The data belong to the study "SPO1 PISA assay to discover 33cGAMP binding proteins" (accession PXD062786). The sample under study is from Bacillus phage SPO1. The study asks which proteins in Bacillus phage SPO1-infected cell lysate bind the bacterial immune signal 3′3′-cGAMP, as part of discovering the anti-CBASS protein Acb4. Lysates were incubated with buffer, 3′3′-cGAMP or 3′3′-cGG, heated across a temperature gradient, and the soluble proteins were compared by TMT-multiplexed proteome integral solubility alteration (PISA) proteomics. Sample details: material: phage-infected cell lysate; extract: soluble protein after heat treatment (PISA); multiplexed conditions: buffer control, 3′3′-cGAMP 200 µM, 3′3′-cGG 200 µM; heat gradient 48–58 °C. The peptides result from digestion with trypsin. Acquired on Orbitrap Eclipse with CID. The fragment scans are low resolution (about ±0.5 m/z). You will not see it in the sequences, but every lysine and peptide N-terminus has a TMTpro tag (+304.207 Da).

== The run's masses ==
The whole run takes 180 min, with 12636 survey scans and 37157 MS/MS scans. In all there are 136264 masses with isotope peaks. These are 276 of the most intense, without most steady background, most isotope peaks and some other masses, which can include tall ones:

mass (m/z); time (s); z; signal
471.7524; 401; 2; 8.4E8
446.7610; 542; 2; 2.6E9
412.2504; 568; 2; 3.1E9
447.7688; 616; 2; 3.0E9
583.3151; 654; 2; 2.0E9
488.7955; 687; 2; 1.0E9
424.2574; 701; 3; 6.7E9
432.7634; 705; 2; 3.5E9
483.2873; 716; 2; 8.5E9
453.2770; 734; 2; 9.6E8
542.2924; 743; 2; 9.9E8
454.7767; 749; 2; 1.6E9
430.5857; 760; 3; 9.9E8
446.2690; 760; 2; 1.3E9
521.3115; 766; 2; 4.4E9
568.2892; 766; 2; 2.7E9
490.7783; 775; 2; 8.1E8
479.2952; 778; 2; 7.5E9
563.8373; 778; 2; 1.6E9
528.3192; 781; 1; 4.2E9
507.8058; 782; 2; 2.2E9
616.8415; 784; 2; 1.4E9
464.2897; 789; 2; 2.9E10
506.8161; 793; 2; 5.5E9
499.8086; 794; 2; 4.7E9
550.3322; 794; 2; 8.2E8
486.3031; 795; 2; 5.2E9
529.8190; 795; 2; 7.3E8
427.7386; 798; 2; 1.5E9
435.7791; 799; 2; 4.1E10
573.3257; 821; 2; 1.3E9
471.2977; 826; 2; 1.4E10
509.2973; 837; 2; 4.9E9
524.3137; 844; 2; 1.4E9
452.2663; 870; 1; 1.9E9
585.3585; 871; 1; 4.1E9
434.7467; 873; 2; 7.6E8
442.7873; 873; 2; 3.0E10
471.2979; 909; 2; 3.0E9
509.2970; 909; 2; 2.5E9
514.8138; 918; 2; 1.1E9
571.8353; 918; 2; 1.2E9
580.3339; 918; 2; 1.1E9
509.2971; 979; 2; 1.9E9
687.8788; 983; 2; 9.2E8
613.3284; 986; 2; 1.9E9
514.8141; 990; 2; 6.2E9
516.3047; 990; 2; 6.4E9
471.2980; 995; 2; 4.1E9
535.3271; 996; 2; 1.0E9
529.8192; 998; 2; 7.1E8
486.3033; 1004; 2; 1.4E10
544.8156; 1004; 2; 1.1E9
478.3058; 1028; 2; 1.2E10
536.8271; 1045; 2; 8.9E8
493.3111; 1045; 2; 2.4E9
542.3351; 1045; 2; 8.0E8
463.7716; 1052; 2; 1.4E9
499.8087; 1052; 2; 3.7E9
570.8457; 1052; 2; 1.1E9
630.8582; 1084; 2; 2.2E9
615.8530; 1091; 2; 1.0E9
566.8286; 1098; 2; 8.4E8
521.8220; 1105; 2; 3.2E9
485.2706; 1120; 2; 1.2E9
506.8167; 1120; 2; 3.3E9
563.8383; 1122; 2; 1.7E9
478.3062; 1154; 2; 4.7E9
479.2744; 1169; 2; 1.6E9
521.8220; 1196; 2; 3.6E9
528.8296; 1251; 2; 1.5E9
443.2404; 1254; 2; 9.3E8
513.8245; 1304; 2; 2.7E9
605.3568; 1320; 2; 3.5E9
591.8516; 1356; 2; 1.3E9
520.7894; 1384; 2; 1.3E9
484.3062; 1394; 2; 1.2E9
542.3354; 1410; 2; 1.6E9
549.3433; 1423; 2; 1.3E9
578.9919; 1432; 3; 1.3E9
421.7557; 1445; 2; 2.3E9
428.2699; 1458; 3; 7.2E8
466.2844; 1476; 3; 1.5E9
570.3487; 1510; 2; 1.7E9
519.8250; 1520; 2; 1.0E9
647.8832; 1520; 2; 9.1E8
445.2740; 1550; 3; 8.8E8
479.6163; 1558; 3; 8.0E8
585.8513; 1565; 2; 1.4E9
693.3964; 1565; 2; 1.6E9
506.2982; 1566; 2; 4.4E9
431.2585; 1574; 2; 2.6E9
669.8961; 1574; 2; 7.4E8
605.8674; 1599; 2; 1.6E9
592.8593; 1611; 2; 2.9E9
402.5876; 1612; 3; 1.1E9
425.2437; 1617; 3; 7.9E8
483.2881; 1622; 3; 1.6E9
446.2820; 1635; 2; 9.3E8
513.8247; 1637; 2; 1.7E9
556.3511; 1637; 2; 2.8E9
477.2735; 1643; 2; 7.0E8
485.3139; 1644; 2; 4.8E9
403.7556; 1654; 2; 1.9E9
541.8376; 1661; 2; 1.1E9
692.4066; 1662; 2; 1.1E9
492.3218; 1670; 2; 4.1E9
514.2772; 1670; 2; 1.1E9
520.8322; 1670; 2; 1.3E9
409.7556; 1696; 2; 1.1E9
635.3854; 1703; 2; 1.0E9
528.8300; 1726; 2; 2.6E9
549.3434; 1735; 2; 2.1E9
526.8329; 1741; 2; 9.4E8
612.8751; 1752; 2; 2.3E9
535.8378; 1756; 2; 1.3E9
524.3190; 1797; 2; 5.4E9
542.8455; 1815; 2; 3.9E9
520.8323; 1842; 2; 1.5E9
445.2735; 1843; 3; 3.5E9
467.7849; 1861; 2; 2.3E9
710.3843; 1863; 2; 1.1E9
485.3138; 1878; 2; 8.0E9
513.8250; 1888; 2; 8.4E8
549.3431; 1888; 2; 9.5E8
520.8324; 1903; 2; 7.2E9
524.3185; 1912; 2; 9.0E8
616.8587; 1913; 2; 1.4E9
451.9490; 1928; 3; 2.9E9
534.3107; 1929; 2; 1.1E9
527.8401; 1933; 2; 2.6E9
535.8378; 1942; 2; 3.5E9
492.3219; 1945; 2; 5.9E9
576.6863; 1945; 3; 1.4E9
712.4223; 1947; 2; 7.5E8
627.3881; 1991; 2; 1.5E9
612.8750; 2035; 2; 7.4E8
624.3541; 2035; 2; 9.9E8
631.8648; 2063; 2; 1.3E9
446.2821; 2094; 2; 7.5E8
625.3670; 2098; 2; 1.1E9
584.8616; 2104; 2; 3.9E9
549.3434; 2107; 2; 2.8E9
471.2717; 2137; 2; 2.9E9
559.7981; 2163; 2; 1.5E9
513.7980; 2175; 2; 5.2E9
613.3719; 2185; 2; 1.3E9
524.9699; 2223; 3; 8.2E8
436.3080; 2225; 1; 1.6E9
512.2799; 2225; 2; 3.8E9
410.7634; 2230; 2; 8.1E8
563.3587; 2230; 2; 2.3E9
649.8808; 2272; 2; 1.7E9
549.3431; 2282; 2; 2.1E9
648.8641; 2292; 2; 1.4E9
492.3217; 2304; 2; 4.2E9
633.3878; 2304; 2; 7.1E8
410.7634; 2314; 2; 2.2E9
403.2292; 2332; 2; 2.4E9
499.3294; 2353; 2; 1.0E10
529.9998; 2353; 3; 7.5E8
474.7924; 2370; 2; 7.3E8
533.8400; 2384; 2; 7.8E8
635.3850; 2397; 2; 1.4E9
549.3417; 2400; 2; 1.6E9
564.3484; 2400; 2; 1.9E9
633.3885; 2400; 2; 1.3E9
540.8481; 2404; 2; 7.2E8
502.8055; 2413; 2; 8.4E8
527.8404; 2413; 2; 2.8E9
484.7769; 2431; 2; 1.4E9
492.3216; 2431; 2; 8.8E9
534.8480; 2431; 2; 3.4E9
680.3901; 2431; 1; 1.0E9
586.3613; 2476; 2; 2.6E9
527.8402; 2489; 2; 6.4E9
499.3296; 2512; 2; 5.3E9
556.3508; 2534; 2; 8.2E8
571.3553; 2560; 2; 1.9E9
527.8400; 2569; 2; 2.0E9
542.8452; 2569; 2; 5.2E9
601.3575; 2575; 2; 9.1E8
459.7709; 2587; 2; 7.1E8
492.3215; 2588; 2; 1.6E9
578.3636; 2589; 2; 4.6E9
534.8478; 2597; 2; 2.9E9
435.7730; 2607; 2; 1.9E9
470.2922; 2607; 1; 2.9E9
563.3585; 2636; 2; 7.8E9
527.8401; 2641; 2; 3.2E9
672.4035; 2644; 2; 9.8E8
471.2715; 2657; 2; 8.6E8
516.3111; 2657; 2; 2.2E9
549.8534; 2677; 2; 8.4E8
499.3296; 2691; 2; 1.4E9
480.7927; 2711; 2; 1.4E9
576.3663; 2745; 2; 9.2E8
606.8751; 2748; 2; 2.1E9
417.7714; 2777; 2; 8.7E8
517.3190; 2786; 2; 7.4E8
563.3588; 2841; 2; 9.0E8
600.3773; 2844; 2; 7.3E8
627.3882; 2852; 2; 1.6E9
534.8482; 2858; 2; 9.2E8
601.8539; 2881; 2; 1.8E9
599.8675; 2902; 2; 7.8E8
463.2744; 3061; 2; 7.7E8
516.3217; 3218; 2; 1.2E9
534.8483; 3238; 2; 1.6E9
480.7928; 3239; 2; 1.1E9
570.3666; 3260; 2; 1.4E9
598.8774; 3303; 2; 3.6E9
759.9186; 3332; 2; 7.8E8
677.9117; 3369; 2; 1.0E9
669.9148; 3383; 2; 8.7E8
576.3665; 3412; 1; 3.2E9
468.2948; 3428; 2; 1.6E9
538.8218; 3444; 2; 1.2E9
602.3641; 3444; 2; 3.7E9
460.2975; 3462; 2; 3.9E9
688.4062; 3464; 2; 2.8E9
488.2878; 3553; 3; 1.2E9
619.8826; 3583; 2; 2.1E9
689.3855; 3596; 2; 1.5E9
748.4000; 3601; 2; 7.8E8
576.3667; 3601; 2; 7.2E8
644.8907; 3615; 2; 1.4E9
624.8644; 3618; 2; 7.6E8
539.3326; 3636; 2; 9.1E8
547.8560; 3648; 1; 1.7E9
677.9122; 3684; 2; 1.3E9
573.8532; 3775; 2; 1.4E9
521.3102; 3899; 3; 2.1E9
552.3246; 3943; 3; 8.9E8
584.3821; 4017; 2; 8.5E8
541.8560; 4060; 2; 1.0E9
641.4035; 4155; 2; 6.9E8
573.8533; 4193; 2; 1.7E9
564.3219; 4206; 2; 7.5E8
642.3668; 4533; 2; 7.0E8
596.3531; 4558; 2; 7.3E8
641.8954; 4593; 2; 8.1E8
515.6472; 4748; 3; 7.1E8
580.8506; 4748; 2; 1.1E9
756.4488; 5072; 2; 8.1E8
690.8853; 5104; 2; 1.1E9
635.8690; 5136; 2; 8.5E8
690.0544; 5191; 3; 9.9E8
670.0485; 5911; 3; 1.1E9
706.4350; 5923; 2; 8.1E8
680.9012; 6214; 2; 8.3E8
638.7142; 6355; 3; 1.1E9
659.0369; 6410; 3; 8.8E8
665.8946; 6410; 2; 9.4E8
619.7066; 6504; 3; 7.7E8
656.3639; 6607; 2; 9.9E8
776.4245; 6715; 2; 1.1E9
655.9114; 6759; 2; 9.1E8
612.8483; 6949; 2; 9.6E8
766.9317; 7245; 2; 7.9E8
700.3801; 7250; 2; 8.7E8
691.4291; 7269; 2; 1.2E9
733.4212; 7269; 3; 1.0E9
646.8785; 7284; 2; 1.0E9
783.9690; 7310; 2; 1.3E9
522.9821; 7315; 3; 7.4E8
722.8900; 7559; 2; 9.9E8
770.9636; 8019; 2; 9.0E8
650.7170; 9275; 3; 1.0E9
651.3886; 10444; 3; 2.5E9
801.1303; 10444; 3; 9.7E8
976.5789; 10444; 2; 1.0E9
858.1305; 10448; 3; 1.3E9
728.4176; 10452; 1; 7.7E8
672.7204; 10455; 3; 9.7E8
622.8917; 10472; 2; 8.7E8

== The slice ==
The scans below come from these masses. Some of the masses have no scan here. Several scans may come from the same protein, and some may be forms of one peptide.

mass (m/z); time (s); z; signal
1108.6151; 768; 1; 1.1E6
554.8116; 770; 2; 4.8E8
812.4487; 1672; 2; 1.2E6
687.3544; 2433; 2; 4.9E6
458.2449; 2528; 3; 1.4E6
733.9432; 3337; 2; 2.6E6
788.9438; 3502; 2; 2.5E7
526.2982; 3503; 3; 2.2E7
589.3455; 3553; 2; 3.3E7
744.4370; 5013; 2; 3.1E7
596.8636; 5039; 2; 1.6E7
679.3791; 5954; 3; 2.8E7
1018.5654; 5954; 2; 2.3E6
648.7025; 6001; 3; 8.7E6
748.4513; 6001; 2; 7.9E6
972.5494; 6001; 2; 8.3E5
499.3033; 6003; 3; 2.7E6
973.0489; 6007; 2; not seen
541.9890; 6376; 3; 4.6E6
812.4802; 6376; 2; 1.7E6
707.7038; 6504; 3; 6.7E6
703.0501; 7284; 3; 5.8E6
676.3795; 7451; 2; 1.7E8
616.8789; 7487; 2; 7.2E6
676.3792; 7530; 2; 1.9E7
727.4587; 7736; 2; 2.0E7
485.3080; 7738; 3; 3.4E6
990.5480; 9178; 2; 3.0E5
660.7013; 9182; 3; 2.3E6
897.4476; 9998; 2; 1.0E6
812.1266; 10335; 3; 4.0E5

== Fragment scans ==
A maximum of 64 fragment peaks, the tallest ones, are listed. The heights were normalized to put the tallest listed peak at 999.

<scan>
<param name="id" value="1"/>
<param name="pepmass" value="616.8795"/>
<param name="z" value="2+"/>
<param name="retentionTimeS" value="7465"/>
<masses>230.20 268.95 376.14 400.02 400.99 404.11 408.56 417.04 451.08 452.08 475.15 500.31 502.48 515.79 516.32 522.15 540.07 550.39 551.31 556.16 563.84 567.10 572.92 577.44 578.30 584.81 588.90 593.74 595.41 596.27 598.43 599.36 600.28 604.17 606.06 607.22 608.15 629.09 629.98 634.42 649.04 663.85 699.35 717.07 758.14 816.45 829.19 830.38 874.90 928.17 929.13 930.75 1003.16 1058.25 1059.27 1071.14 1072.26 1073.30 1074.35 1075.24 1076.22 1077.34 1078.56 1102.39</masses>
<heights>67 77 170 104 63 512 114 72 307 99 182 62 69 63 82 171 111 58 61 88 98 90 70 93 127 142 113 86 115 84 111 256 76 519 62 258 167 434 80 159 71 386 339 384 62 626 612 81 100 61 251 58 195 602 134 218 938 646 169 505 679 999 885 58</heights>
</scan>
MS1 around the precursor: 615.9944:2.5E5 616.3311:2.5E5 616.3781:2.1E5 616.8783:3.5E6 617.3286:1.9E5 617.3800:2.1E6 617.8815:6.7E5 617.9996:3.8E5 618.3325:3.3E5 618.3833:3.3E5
Interpreted peaks: a1 = 376.14, y3-NH3 = 400.02, b1 = 404.11, y3 = 417.04, b2 = 475.15, b3 = 604.17, y5 = 629.09, y5 M+1 = 629.98, b4 = 717.07, y6 = 758.14, b5 = 816.45, y7 = 829.19, y7 M+1 = 830.38, b7 = 1058.25, b7 M+1 = 1059.27
Putative peptide: VAELVLER
Reliability: very high, 99%

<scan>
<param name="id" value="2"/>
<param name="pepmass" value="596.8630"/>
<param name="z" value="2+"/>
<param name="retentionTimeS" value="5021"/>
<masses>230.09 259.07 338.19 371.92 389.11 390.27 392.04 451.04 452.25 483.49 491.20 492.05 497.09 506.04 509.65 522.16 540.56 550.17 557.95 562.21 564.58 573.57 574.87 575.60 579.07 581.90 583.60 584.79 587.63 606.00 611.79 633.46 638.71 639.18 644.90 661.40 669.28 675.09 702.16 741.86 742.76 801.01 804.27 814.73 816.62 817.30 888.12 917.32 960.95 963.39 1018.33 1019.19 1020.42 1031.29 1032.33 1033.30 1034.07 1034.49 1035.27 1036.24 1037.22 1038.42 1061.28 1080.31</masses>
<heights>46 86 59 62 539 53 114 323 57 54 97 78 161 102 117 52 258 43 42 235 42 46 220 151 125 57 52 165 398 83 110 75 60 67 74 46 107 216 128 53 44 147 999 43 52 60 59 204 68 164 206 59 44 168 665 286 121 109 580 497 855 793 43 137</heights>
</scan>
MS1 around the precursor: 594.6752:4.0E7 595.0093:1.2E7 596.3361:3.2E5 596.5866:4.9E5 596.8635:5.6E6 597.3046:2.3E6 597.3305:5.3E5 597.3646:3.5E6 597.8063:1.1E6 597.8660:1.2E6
Interpreted peaks: y3-NH3 = 371.92, y3 = 389.11, y3 M+1 = 390.27, b1 = 392.04, b2 = 491.20, b3 = 562.21, parent-H2O 2+ = 587.63, b4 = 675.09, y6 = 702.16, b5 = 804.27, b6 = 917.32, b7 = 1018.33, b7 M+1 = 1019.19
Putative peptide: SVAIEITR
Reliability: very high, 99%

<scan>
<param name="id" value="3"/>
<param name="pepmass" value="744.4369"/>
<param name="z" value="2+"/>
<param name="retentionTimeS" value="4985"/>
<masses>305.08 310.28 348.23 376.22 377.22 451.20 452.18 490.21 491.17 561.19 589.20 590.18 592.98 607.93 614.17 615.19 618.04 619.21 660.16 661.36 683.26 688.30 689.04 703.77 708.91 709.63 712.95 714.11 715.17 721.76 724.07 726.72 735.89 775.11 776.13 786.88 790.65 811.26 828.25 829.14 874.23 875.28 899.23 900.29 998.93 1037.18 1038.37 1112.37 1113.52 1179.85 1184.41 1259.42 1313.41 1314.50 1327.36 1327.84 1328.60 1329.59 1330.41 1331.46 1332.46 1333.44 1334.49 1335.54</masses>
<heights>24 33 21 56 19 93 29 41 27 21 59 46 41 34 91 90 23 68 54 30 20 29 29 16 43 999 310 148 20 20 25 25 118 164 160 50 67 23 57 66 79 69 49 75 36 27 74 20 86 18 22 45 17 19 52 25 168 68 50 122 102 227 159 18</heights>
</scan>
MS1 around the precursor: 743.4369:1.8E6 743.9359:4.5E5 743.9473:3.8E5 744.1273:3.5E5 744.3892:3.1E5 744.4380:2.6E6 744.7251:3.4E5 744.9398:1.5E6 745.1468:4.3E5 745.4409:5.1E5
Interpreted peaks: b1 = 376.22, b1 M+1 = 377.22, y1 = 451.20, y1 M+1 = 452.18, b2 = 490.21, a3 = 561.19, b3 = 589.20, y2 = 614.17, b4 = 660.16, b5 = 775.11, y4-NH3 = 811.26, y4 = 828.25, b6 = 874.23, y5 = 899.23, b7 = 1037.18
Putative peptide: ANVADVYK
Reliability: very high, 99%
Source protein: Gp1.4 (1.4, B6V2Y4)

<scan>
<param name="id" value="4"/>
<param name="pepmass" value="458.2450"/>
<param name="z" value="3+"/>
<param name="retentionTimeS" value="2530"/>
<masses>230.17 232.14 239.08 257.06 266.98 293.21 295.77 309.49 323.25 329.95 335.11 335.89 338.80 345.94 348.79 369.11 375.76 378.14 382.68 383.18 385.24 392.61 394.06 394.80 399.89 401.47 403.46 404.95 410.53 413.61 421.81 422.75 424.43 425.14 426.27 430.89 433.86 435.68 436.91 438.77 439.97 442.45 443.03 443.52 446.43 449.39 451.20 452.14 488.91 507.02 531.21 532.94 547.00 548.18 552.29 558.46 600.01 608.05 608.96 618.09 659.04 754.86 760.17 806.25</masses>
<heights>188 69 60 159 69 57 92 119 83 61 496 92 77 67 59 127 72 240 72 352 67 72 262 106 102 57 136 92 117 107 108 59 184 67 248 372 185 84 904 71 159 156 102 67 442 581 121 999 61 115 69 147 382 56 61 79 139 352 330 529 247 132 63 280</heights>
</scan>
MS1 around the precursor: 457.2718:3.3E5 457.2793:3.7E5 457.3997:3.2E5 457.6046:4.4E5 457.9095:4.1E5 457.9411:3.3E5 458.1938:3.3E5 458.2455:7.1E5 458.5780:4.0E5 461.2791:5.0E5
Interpreted peaks: y2 = 257.06, y6-H2O 2+ = 369.11, y6 2+ = 378.14, b4 2+ = 383.18, y3 = 394.06, y7 2+ = 413.61, b1 or b5 2+ = 433.86, parent-H2O 3+ = 452.14, y4 = 507.02, b2 = 547.00, b2 M+1 = 548.18, y5 = 608.05, b3 = 618.09
Putative peptide: ELAM(ox)TIHTH
Reliability: very high, 99%

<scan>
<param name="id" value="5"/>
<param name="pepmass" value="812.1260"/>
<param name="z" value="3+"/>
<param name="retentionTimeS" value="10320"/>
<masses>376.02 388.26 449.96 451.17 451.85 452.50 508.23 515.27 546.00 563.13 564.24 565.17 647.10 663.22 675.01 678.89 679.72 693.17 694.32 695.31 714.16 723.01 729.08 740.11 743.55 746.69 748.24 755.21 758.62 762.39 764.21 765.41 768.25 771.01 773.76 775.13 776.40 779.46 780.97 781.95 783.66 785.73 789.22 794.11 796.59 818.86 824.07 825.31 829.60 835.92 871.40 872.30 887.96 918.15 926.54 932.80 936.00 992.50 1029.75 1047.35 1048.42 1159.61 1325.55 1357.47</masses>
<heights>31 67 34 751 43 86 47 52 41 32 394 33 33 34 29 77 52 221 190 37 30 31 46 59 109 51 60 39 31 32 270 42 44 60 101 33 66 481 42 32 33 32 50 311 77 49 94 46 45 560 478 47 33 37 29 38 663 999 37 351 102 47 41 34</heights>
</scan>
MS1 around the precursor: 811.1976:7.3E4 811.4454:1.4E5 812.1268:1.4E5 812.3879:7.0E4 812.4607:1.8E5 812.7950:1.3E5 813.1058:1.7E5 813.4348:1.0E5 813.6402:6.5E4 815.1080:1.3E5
Interpreted peaks: y1 = 451.17, y2 = 564.24, y2 M+1 = 565.17, y3 = 693.17, b11 2+ = 743.55, y4 = 764.21, b12 2+ = 779.46, b13 2+ = 835.92, b14 2+ = 871.40, b15 2+ = 936.00, b16 2+ = 992.50, b7 = 1047.35, b7 M+1 = 1048.42, b10 = 1357.47
Putative peptide: NVGLETEPNVEAIAELK
Reliability: high, 90%

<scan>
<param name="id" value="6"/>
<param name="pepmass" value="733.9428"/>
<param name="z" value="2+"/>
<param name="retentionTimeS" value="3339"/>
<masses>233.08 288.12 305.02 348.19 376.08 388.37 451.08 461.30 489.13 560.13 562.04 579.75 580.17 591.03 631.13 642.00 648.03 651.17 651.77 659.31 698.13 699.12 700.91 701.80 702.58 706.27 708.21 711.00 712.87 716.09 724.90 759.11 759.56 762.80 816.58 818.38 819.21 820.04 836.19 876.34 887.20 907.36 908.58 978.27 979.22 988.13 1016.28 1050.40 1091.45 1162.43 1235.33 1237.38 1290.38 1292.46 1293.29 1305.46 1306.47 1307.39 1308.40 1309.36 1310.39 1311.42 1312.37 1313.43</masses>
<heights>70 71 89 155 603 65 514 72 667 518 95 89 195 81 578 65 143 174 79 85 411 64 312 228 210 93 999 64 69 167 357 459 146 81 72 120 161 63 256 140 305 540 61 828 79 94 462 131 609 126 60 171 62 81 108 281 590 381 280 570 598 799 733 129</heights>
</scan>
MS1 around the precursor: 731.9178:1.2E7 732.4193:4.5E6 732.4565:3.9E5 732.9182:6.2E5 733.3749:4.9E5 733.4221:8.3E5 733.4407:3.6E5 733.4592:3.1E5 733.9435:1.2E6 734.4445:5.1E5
Interpreted peaks: a1 = 348.19, b1 = 376.08, y1 = 451.08, a2 = 461.30, b2 = 489.13, b3 = 560.13, y2-H2O = 562.04, y2 = 580.17, b4 = 631.13, y3 = 651.17, y4 = 708.21, parent-H2O 2+ = 724.90, b5 = 759.11, y5-NH3 = 819.21, y5-NH3 M+1 = 820.04, y5 = 836.19, b7 = 887.20, y6 = 907.36, y7 = 978.27, y7 M+1 = 979.22, b8 = 1016.28, y8 = 1091.45
Putative peptide: AIAAQGAEK
Reliability: very high, 99%

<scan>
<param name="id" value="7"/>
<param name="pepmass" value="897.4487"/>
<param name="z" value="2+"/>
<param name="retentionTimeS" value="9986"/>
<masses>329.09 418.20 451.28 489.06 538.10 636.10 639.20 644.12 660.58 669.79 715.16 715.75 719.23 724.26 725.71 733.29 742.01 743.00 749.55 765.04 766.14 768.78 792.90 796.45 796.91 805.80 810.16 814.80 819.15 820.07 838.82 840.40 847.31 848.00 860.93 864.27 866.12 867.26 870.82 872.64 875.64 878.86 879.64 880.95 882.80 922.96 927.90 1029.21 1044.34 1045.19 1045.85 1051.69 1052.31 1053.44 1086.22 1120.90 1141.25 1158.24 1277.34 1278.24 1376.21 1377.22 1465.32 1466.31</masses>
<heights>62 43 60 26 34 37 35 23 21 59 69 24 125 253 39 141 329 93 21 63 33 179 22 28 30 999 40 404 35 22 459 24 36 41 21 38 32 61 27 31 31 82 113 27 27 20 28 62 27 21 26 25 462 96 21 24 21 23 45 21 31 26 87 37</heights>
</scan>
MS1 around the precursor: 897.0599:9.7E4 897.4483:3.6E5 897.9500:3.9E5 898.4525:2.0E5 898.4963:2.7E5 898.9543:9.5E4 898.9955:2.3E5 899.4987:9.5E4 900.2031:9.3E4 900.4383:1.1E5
Interpreted peaks: y2 = 329.09, b1 = 418.20, b2 = 489.06, b3 = 636.10, y6-H2O = 724.26, y6 = 742.01, y6 M+1 = 743.00, b4 = 765.04, b4 M+1 = 766.14, b5 = 866.12, y9 = 1029.21, b7 = 1052.31, b7 M+1 = 1053.44, y10-NH3 = 1141.25, y10 = 1158.24, b9 = 1277.34, b9 M+1 = 1278.24, y12 = 1376.21, y12 M+1 = 1377.22, b11 = 1465.32, b11 M+1 = 1466.31
Putative peptide: IAFETGEPQSTYF
Reliability: very high, 99%

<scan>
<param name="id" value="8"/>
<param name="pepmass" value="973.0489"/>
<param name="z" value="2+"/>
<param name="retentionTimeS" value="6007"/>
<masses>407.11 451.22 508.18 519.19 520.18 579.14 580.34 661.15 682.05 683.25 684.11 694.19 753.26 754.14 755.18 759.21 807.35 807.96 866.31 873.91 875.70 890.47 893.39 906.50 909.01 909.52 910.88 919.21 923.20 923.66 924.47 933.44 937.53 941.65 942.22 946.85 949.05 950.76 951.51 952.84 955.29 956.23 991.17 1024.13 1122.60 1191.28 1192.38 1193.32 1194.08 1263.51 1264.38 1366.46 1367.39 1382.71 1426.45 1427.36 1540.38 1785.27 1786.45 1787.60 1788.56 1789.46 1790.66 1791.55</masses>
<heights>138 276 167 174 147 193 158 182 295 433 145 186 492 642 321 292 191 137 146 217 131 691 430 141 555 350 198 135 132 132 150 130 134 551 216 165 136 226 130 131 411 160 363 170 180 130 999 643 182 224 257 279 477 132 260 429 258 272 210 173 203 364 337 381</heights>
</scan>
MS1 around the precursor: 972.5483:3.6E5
Interpreted peaks: y1 = 451.22, b2 = 519.19, y2 = 579.14, b3 = 682.05, y3 = 694.19, b4 = 753.26, y8 = 1191.28
Putative peptide: TIYAPATVEDQK picked at isotope +1
Reliability: very low, 20%
Runners-up: TIYAPATVEDQ(deam)K [very low, 20%]

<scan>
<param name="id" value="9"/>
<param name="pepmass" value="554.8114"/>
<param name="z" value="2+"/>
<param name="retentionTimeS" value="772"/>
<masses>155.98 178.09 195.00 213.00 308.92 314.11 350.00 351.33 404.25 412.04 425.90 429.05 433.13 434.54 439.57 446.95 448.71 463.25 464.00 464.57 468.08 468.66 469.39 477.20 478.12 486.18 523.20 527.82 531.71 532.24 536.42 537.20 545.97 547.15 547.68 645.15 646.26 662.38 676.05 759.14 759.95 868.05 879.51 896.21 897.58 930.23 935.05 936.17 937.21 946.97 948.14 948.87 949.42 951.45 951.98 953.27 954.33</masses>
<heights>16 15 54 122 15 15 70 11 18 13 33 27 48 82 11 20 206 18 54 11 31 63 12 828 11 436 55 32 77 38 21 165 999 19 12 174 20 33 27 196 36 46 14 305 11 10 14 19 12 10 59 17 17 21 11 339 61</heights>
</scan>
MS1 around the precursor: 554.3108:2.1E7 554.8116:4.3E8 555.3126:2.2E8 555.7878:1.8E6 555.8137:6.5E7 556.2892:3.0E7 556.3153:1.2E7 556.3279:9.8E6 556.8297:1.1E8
Interpreted peaks: y2-H2O = 195.00, y2 = 213.00, y3 = 350.00, b1 = 433.13, y4-NH3 = 446.95, b5 2+ = 448.71, y4 = 464.00, b6 2+ = 477.20, b3 = 645.15, b3 M+1 = 646.26, y6 = 676.05, b4 = 759.14, b4 M+1 = 759.95, b5 = 896.21, b6 = 953.27, b6 M+1 = 954.33
Putative peptide: QLVNHGH
Reliability: very high, 99%

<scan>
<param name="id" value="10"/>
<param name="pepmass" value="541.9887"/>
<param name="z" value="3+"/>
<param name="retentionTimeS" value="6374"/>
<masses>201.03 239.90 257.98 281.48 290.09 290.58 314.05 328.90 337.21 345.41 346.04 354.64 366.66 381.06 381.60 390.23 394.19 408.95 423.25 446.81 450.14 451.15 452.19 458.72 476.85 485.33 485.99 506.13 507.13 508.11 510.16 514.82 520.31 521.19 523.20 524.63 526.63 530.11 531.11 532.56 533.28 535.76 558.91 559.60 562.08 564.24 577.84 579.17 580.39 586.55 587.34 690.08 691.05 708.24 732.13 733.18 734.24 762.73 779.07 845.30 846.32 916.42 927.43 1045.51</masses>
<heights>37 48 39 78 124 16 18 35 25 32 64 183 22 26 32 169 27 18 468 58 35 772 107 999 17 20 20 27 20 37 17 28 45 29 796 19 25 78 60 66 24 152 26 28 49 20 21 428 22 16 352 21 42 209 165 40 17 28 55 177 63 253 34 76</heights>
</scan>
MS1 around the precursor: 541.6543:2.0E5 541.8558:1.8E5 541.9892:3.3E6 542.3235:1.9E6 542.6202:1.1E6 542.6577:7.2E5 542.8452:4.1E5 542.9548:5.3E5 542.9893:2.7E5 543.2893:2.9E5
Interpreted peaks: y2 2+ = 290.09, y3 2+ = 354.64, b4 2+ = 366.66, y4 2+ = 390.23, b5 2+ = 423.25, y5 2+ = 446.81, y1 = 451.15, y1 M+1 = 452.19, b6 2+ = 458.72, b7 2+ = 523.20, parent-H2O 3+ = 535.76, y2 = 579.17, b8 2+ = 587.34, y3 = 708.24, b4 = 732.13, b4 M+1 = 733.18, b5 = 845.30, b5 M+1 = 846.32, b6 = 916.42, b7 = 1045.51
Putative peptide: ALDQLAEQK
Reliability: very high, 99%

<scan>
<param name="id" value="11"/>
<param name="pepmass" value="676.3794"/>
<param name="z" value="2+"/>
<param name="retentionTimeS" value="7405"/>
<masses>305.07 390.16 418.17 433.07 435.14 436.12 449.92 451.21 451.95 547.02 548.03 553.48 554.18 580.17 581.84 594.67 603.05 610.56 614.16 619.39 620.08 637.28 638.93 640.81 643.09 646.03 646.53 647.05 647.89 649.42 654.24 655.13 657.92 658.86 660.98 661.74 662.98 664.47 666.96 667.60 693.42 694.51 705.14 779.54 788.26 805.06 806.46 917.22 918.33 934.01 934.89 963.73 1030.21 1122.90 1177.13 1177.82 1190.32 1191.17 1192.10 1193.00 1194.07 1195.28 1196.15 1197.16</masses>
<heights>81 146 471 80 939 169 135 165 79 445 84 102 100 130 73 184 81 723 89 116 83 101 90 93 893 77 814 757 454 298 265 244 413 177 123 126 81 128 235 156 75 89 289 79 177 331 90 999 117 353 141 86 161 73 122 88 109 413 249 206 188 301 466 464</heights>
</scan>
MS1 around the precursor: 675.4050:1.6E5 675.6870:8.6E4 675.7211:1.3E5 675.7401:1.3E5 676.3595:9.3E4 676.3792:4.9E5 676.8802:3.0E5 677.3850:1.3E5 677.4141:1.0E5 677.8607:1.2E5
Interpreted peaks: a1 = 390.16, b1 = 418.17, y3 = 435.14, y3 M+1 = 436.12, b2 = 547.02, b2 M+1 = 548.03, y5 = 647.05, parent-H2O 2+ = 666.96, b4 = 705.14, y7 = 805.06, b6 = 917.22, b6 M+1 = 918.33, y8 = 934.01, y8 M+1 = 934.89, b7 = 1030.21
Putative peptide: IEGTPDLFR
Reliability: high, 95%

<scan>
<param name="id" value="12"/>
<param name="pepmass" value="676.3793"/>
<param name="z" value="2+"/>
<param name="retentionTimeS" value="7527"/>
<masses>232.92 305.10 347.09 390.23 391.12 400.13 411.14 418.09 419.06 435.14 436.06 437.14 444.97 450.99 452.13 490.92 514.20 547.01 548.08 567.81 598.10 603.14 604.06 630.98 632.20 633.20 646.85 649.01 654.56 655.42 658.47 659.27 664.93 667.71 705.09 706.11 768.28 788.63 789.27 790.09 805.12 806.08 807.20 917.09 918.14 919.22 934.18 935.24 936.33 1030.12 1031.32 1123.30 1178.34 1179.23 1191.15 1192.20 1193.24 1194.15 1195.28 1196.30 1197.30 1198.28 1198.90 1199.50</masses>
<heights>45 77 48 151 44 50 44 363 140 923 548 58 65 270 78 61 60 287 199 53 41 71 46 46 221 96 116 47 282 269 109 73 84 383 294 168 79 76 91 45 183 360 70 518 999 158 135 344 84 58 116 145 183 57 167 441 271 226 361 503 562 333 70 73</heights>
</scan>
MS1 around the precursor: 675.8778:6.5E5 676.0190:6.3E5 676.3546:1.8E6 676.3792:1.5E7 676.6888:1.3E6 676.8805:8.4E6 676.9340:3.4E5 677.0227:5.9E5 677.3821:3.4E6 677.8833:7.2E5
The same precursor as scan 11, but 2 min later. Recurring here: scan 11's b1, b2, b4, b6, b7, y3, y7 and y8.
Interpreted peaks: a1 = 390.23, b1 = 418.09, b1 M+1 = 419.06, y3 = 435.14, b2 = 547.01, b4 = 705.09, b4 M+1 = 706.11, y7 = 805.12, b6 = 917.09, y8 = 934.18, b7 = 1030.12
Putative peptide: IEGTPDLFR
Reliability: high, 90%

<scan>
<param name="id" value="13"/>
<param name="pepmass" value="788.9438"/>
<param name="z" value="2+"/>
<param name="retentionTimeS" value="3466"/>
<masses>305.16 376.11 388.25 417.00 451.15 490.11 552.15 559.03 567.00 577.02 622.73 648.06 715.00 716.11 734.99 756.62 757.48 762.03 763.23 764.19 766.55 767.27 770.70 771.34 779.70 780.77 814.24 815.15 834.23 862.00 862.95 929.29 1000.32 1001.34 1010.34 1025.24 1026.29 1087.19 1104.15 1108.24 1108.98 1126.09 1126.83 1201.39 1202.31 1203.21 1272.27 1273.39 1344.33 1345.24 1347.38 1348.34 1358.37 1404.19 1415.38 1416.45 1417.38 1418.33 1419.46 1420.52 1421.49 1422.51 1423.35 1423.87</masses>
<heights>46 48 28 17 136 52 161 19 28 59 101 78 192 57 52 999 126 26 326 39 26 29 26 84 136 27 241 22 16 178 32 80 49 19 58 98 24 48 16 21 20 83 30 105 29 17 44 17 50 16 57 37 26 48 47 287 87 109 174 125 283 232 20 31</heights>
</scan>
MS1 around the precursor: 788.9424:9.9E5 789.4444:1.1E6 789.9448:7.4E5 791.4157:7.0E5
Interpreted peaks: b1 = 376.11, y1 = 451.15, b2 = 490.11, y2 = 552.15, b3-H2O = 559.03, b3 = 577.02, b4 = 648.06, y3 = 715.00, y3 M+1 = 716.11, b5 = 763.23, b5 M+1 = 764.19, parent-H2O 2+ = 779.70, y4 = 814.24, y4 M+1 = 815.15, b6 = 862.00, b6 M+1 = 862.95, y5 = 929.29, y6 = 1000.32, y6 M+1 = 1001.34, b7 = 1025.24, b7 M+1 = 1026.29, y7 = 1087.19, b8-H2O = 1108.24, b8 = 1126.09, y8 = 1201.39, y8 M+1 = 1202.31
Putative peptide: ANSADVYTK
Reliability: very high, 99%
Source protein: Gp1.4 (1.4, B6V2Y4)

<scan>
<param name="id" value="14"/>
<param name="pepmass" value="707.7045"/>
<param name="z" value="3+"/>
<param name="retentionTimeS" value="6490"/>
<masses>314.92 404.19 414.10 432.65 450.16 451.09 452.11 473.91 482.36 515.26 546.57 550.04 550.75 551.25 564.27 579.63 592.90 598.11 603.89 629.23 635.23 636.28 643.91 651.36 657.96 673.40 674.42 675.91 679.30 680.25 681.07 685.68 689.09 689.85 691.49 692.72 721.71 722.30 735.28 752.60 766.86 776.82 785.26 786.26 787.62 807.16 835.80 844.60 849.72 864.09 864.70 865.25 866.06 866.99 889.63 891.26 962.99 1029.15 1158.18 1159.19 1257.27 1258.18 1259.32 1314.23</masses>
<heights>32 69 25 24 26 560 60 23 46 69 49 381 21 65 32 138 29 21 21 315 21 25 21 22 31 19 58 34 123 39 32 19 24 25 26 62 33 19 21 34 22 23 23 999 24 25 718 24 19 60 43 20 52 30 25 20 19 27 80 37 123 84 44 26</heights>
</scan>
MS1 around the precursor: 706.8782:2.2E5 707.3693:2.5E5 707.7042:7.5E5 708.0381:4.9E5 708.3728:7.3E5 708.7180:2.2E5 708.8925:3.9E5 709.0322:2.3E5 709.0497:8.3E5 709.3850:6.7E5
Interpreted peaks: y1 = 451.09, y1 M+1 = 452.11, y7 2+ = 546.57, y2 = 550.04, b7 2+ = 579.63, b8 2+ = 629.23, y3 = 679.30, b11 2+ = 786.26, y4 = 807.16, b12 2+ = 835.80, b5 = 866.06, b5 M+1 = 866.99, b6 = 1029.15, b7 = 1158.18, b7 M+1 = 1159.19, b8 = 1257.27, b8 M+1 = 1258.18, b9 = 1314.23
Putative peptide: VEM(ox)DAYEVGQEVK
Reliability: very high, 99%

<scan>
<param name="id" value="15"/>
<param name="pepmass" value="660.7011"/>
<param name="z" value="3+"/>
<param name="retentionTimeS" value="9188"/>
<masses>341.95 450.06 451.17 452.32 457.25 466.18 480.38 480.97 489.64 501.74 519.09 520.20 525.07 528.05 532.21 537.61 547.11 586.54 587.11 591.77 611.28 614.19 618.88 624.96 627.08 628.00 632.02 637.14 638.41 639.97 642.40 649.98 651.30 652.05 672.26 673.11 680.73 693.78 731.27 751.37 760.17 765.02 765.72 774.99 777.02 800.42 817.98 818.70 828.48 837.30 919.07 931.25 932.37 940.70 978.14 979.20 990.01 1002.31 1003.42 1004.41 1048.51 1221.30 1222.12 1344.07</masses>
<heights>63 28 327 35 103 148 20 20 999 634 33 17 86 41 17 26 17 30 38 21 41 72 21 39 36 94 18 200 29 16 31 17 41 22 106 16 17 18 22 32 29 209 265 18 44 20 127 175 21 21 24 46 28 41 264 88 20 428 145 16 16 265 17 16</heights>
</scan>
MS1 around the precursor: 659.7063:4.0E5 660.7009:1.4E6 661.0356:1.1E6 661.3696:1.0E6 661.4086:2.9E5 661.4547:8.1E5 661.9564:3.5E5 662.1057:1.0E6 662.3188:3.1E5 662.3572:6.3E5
Interpreted peaks: y1 = 451.17, y1 M+1 = 452.32, b6-H2O 2+ = 457.25, b6 2+ = 466.18, y5 2+ = 489.64, b7 2+ = 501.74, b2 = 519.09, y6 2+ = 525.07, y8 2+ = 624.96, y2 = 637.14, b10 2+ = 672.26, b11 2+ = 765.72, b5 = 817.98, b6 = 931.25, b6 M+1 = 932.37, y5 = 978.14, y5 M+1 = 979.20, b7 = 1002.31, b7 M+1 = 1003.42
Putative peptide: TLPDSLAPDEWK
Reliability: very high, 99%

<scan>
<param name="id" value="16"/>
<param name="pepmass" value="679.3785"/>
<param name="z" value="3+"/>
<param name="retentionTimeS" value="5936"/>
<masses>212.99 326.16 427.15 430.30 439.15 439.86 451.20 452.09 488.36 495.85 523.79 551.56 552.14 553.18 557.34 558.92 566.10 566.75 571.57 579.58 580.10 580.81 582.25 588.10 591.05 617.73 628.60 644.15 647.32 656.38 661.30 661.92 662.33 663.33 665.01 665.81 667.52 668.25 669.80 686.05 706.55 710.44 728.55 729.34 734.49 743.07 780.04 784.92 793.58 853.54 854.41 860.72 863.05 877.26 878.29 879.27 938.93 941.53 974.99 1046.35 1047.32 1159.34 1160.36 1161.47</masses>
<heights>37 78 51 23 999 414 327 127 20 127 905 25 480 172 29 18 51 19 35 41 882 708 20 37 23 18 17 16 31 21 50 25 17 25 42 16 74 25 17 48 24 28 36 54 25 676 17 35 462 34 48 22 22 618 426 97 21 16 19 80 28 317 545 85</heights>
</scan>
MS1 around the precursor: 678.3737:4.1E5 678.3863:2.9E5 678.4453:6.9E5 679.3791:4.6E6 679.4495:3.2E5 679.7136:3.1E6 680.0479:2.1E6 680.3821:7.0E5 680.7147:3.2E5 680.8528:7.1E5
Interpreted peaks: y5 2+ = 439.15, y1 = 451.20, y1 M+1 = 452.09, y6 2+ = 495.85, b7 2+ = 523.79, y2 = 552.14, y2 M+1 = 553.18, b8 2+ = 580.10, y8 2+ = 588.10, y3-H2O = 647.32, b11 2+ = 743.07, b12 2+ = 793.58, y5 = 877.26, y5 M+1 = 878.29, b7 = 1046.35, b7 M+1 = 1047.32, b8 = 1159.34
Putative peptide: AQNNENALPDITK
Reliability: very high, 99%

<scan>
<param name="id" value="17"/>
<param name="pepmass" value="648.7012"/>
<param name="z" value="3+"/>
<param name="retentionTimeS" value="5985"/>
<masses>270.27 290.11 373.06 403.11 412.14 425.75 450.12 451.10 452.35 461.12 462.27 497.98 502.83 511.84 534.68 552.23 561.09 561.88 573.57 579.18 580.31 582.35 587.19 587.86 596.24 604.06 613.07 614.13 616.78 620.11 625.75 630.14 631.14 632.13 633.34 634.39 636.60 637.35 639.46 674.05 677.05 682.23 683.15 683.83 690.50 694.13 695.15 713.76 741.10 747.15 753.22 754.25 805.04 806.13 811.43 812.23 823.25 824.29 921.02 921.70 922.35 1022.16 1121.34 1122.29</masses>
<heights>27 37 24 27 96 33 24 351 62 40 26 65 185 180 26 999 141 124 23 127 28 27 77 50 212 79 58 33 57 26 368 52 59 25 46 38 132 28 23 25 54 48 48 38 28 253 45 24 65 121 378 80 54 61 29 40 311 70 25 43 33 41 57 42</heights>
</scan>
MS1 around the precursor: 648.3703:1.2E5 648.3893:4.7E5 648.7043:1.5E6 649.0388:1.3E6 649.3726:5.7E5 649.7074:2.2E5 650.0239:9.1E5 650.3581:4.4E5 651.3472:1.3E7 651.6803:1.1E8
Interpreted peaks: y4 2+ = 412.14, y1 = 451.10, b6 2+ = 461.12, b7-H2O 2+ = 502.83, b7 2+ = 511.84, b8-H2O 2+ = 552.23, b8 2+ or y2-H2O = 561.09, y2 = 579.18, y2 M+1 = 580.31, y8 2+ = 596.24, b9 2+ = 625.75, b3 = 682.23, b10 2+ = 683.15, y3 = 694.13, y3 M+1 = 695.15, b11 2+ = 747.15, b4 = 753.22, b4 M+1 = 754.25, y4 = 823.25, y4 M+1 = 824.29, y5 = 922.35
Putative peptide: TIYAPATVEDQK
Reliability: very high, 99%

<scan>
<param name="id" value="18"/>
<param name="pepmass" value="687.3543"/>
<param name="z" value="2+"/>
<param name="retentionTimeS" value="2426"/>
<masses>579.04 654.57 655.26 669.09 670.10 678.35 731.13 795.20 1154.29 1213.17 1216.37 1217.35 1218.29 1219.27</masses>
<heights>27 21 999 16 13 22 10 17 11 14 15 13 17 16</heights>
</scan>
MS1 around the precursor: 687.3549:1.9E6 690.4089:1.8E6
Interpreted peaks: y5 = 579.04, parent-H2O 2+ = 678.35
Putative peptide: TM(ox)IESGYPR
Reliability: low, 60%

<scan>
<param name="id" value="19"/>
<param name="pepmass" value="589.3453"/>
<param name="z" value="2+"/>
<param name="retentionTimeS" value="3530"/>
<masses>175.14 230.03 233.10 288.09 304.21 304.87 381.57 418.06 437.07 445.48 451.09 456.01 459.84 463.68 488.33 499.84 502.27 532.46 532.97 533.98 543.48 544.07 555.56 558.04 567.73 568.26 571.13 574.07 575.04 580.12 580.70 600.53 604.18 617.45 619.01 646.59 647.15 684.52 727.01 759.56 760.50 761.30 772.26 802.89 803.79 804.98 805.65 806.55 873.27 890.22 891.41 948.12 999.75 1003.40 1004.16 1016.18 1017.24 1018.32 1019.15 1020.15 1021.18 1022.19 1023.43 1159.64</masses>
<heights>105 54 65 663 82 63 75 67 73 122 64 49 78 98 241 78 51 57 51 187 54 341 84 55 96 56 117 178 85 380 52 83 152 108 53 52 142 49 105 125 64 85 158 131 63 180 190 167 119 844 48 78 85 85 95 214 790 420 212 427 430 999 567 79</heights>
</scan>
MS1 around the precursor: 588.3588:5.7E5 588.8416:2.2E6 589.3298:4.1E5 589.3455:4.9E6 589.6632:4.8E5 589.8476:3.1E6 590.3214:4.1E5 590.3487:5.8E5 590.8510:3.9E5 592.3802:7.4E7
Interpreted peaks: y1 = 175.14, y2 = 288.09, b3 = 533.98, parent-H2O 2+ = 580.12, b4 = 647.15, b5 = 761.30, y7 = 772.26, b6-NH3 = 873.27, b6 = 890.22, b6 M+1 = 891.41, b7 = 1003.40
Putative peptide: TGAINELR
Reliability: very high, 98%

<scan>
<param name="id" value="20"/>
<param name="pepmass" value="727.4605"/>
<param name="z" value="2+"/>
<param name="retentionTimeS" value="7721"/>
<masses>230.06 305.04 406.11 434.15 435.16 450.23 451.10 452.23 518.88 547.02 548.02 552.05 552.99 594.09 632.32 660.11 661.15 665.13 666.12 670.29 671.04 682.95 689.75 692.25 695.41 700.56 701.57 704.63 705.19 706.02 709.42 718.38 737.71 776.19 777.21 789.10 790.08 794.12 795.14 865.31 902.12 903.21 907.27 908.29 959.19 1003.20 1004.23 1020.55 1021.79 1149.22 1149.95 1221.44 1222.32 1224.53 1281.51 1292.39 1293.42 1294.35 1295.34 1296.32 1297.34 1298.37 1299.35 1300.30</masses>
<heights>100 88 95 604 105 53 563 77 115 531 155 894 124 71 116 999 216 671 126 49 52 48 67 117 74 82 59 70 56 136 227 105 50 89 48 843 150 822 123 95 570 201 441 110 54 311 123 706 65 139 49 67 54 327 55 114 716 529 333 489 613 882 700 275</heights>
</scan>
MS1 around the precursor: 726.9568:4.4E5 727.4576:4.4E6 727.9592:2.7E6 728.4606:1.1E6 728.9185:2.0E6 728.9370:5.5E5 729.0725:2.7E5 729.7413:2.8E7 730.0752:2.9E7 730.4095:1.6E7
Interpreted peaks: a1 = 406.11, b1 = 434.15, b1 M+1 = 435.16, y1 = 451.10, y1 M+1 = 452.23, a2 = 518.88, b2 = 547.02, b2 M+1 = 548.02, y2 = 552.05, y2 M+1 = 552.99, a3 = 632.32, b3 = 660.11, b3 M+1 = 661.15, y3 = 665.13, y3 M+1 = 666.12, parent-H2O 2+ = 718.38, y4-H2O = 776.19, b4 = 789.10, b4 M+1 = 790.08, y4 = 794.12, y4 M+1 = 795.14, b5 = 902.12, b5 M+1 = 903.21, y5 = 907.27, y5 M+1 = 908.29, b6 = 1003.20, b6 M+1 = 1004.23, y6 = 1020.55
Putative peptide: ELIEITK
Reliability: very high, 99%

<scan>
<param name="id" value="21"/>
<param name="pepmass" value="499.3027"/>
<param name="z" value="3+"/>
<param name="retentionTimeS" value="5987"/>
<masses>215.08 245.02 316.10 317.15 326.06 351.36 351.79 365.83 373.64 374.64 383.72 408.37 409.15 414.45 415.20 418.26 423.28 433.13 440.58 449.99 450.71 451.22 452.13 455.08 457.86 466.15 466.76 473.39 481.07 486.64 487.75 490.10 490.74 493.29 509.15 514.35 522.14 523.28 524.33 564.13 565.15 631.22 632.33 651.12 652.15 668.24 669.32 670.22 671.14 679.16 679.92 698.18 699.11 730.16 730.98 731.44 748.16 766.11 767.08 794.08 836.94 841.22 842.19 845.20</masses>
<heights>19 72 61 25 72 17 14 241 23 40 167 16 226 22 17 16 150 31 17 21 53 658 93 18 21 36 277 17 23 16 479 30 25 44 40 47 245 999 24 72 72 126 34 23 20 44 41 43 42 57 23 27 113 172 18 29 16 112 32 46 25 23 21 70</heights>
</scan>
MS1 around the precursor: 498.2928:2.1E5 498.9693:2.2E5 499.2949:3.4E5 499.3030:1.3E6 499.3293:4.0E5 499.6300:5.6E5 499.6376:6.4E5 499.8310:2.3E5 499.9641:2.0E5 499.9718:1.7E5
Interpreted peaks: b4 2+ = 365.83, y4 2+ = 383.72, b5 2+ = 423.28, y1 = 451.22, y1 M+1 = 452.13, b6 2+ = 487.75, y2 = 522.14, b7 2+ = 523.28, b3 = 631.22, b3 M+1 = 632.33, y3 = 651.12, b4 = 730.16, b4 M+1 = 730.98, y4 = 766.11, y4 M+1 = 767.08, b5 = 845.20
Putative peptide: VNIVDEAK
Reliability: very high, 99%

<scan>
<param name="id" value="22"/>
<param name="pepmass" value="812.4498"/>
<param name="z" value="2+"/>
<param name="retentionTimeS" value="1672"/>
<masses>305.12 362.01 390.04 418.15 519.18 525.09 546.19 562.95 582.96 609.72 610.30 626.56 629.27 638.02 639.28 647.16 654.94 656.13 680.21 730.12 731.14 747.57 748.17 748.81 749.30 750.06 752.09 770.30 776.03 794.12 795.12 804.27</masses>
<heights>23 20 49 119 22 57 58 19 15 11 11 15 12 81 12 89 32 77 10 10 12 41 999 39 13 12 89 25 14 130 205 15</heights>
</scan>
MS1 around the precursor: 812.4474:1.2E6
Interpreted peaks: no assignments
Putative peptide: unidentified

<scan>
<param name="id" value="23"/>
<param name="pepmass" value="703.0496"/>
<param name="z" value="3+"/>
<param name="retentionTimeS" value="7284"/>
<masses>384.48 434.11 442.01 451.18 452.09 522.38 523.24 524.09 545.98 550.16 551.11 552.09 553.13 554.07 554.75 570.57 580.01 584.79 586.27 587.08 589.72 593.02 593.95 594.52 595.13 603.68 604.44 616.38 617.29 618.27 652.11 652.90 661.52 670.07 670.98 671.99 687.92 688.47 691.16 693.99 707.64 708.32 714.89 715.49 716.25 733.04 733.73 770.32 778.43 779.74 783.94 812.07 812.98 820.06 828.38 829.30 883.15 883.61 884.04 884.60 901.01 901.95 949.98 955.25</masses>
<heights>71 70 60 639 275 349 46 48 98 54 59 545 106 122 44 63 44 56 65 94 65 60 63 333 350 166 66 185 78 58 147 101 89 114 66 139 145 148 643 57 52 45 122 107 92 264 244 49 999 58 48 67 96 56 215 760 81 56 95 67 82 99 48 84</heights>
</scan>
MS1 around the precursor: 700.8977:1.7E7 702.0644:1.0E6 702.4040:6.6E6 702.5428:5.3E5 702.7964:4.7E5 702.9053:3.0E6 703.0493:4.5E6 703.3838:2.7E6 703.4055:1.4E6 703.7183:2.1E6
Interpreted peaks: y1 = 451.18, y2 = 552.09, y2 M+1 = 553.13, y8 2+ = 580.01, b9-H2O 2+ = 595.13, b9 2+ = 603.68, b10 2+ = 661.52, b11-H2O 2+ = 687.92, y3 = 715.49, b12 2+ = 778.43, b13 2+ = 829.30
Putative peptide: EIDSSIGTVDAYTK
Reliability: moderate, 70%
Source protein: Gp1.4 (1.4, B6V2Y4), if the peptide is right

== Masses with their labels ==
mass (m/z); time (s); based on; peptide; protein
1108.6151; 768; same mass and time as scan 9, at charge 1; QLVNHGH; -
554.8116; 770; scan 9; QLVNHGH; -
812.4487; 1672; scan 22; unknown; -
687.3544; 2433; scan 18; TM(ox)IESGYPR (uncertain); -
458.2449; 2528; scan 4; ELAM(ox)TIHTH; -
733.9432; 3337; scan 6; AIAAQGAEK; -
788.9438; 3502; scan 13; ANSADVYTK; Gp1.4 (B6V2Y4)
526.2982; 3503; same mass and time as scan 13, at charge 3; ANSADVYTK; Gp1.4 (B6V2Y4)
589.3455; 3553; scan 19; TGAINELR; -
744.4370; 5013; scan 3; ANVADVYK; Gp1.4 (B6V2Y4)
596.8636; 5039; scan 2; SVAIEITR; -
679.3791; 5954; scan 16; AQNNENALPDITK; -
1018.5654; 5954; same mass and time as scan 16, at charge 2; AQNNENALPDITK; -
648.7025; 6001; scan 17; TIYAPATVEDQK; -
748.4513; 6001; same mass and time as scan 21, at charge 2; VNIVDEAK; -
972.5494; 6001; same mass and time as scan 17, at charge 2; TIYAPATVEDQK; -
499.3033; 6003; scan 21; VNIVDEAK; -
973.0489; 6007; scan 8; TIYAPATVEDQK picked at isotope +1 (only a guess); -
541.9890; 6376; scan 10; ALDQLAEQK; -
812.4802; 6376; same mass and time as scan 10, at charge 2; ALDQLAEQK; -
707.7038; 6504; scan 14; VEM(ox)DAYEVGQEVK; -
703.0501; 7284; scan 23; EIDSSIGTVDAYTK (uncertain); Gp1.4 (B6V2Y4), if the peptide is right
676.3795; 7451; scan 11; IEGTPDLFR; -
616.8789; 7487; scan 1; VAELVLER; -
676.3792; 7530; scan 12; IEGTPDLFR; -
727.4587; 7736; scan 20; ELIEITK; -
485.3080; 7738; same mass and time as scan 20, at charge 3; ELIEITK; -
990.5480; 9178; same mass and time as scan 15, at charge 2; TLPDSLAPDEWK; -
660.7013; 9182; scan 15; TLPDSLAPDEWK; -
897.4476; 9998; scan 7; IAFETGEPQSTYF; -
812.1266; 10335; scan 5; NVGLETEPNVEAIAELK; -

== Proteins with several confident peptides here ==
- Scans 3 and 13: 2 peptides of Gp1.4 (1.4, B6V2Y4). These scans cover residues 56-63 and 75-83 of its 103 residues. Scan 23 may belong here too.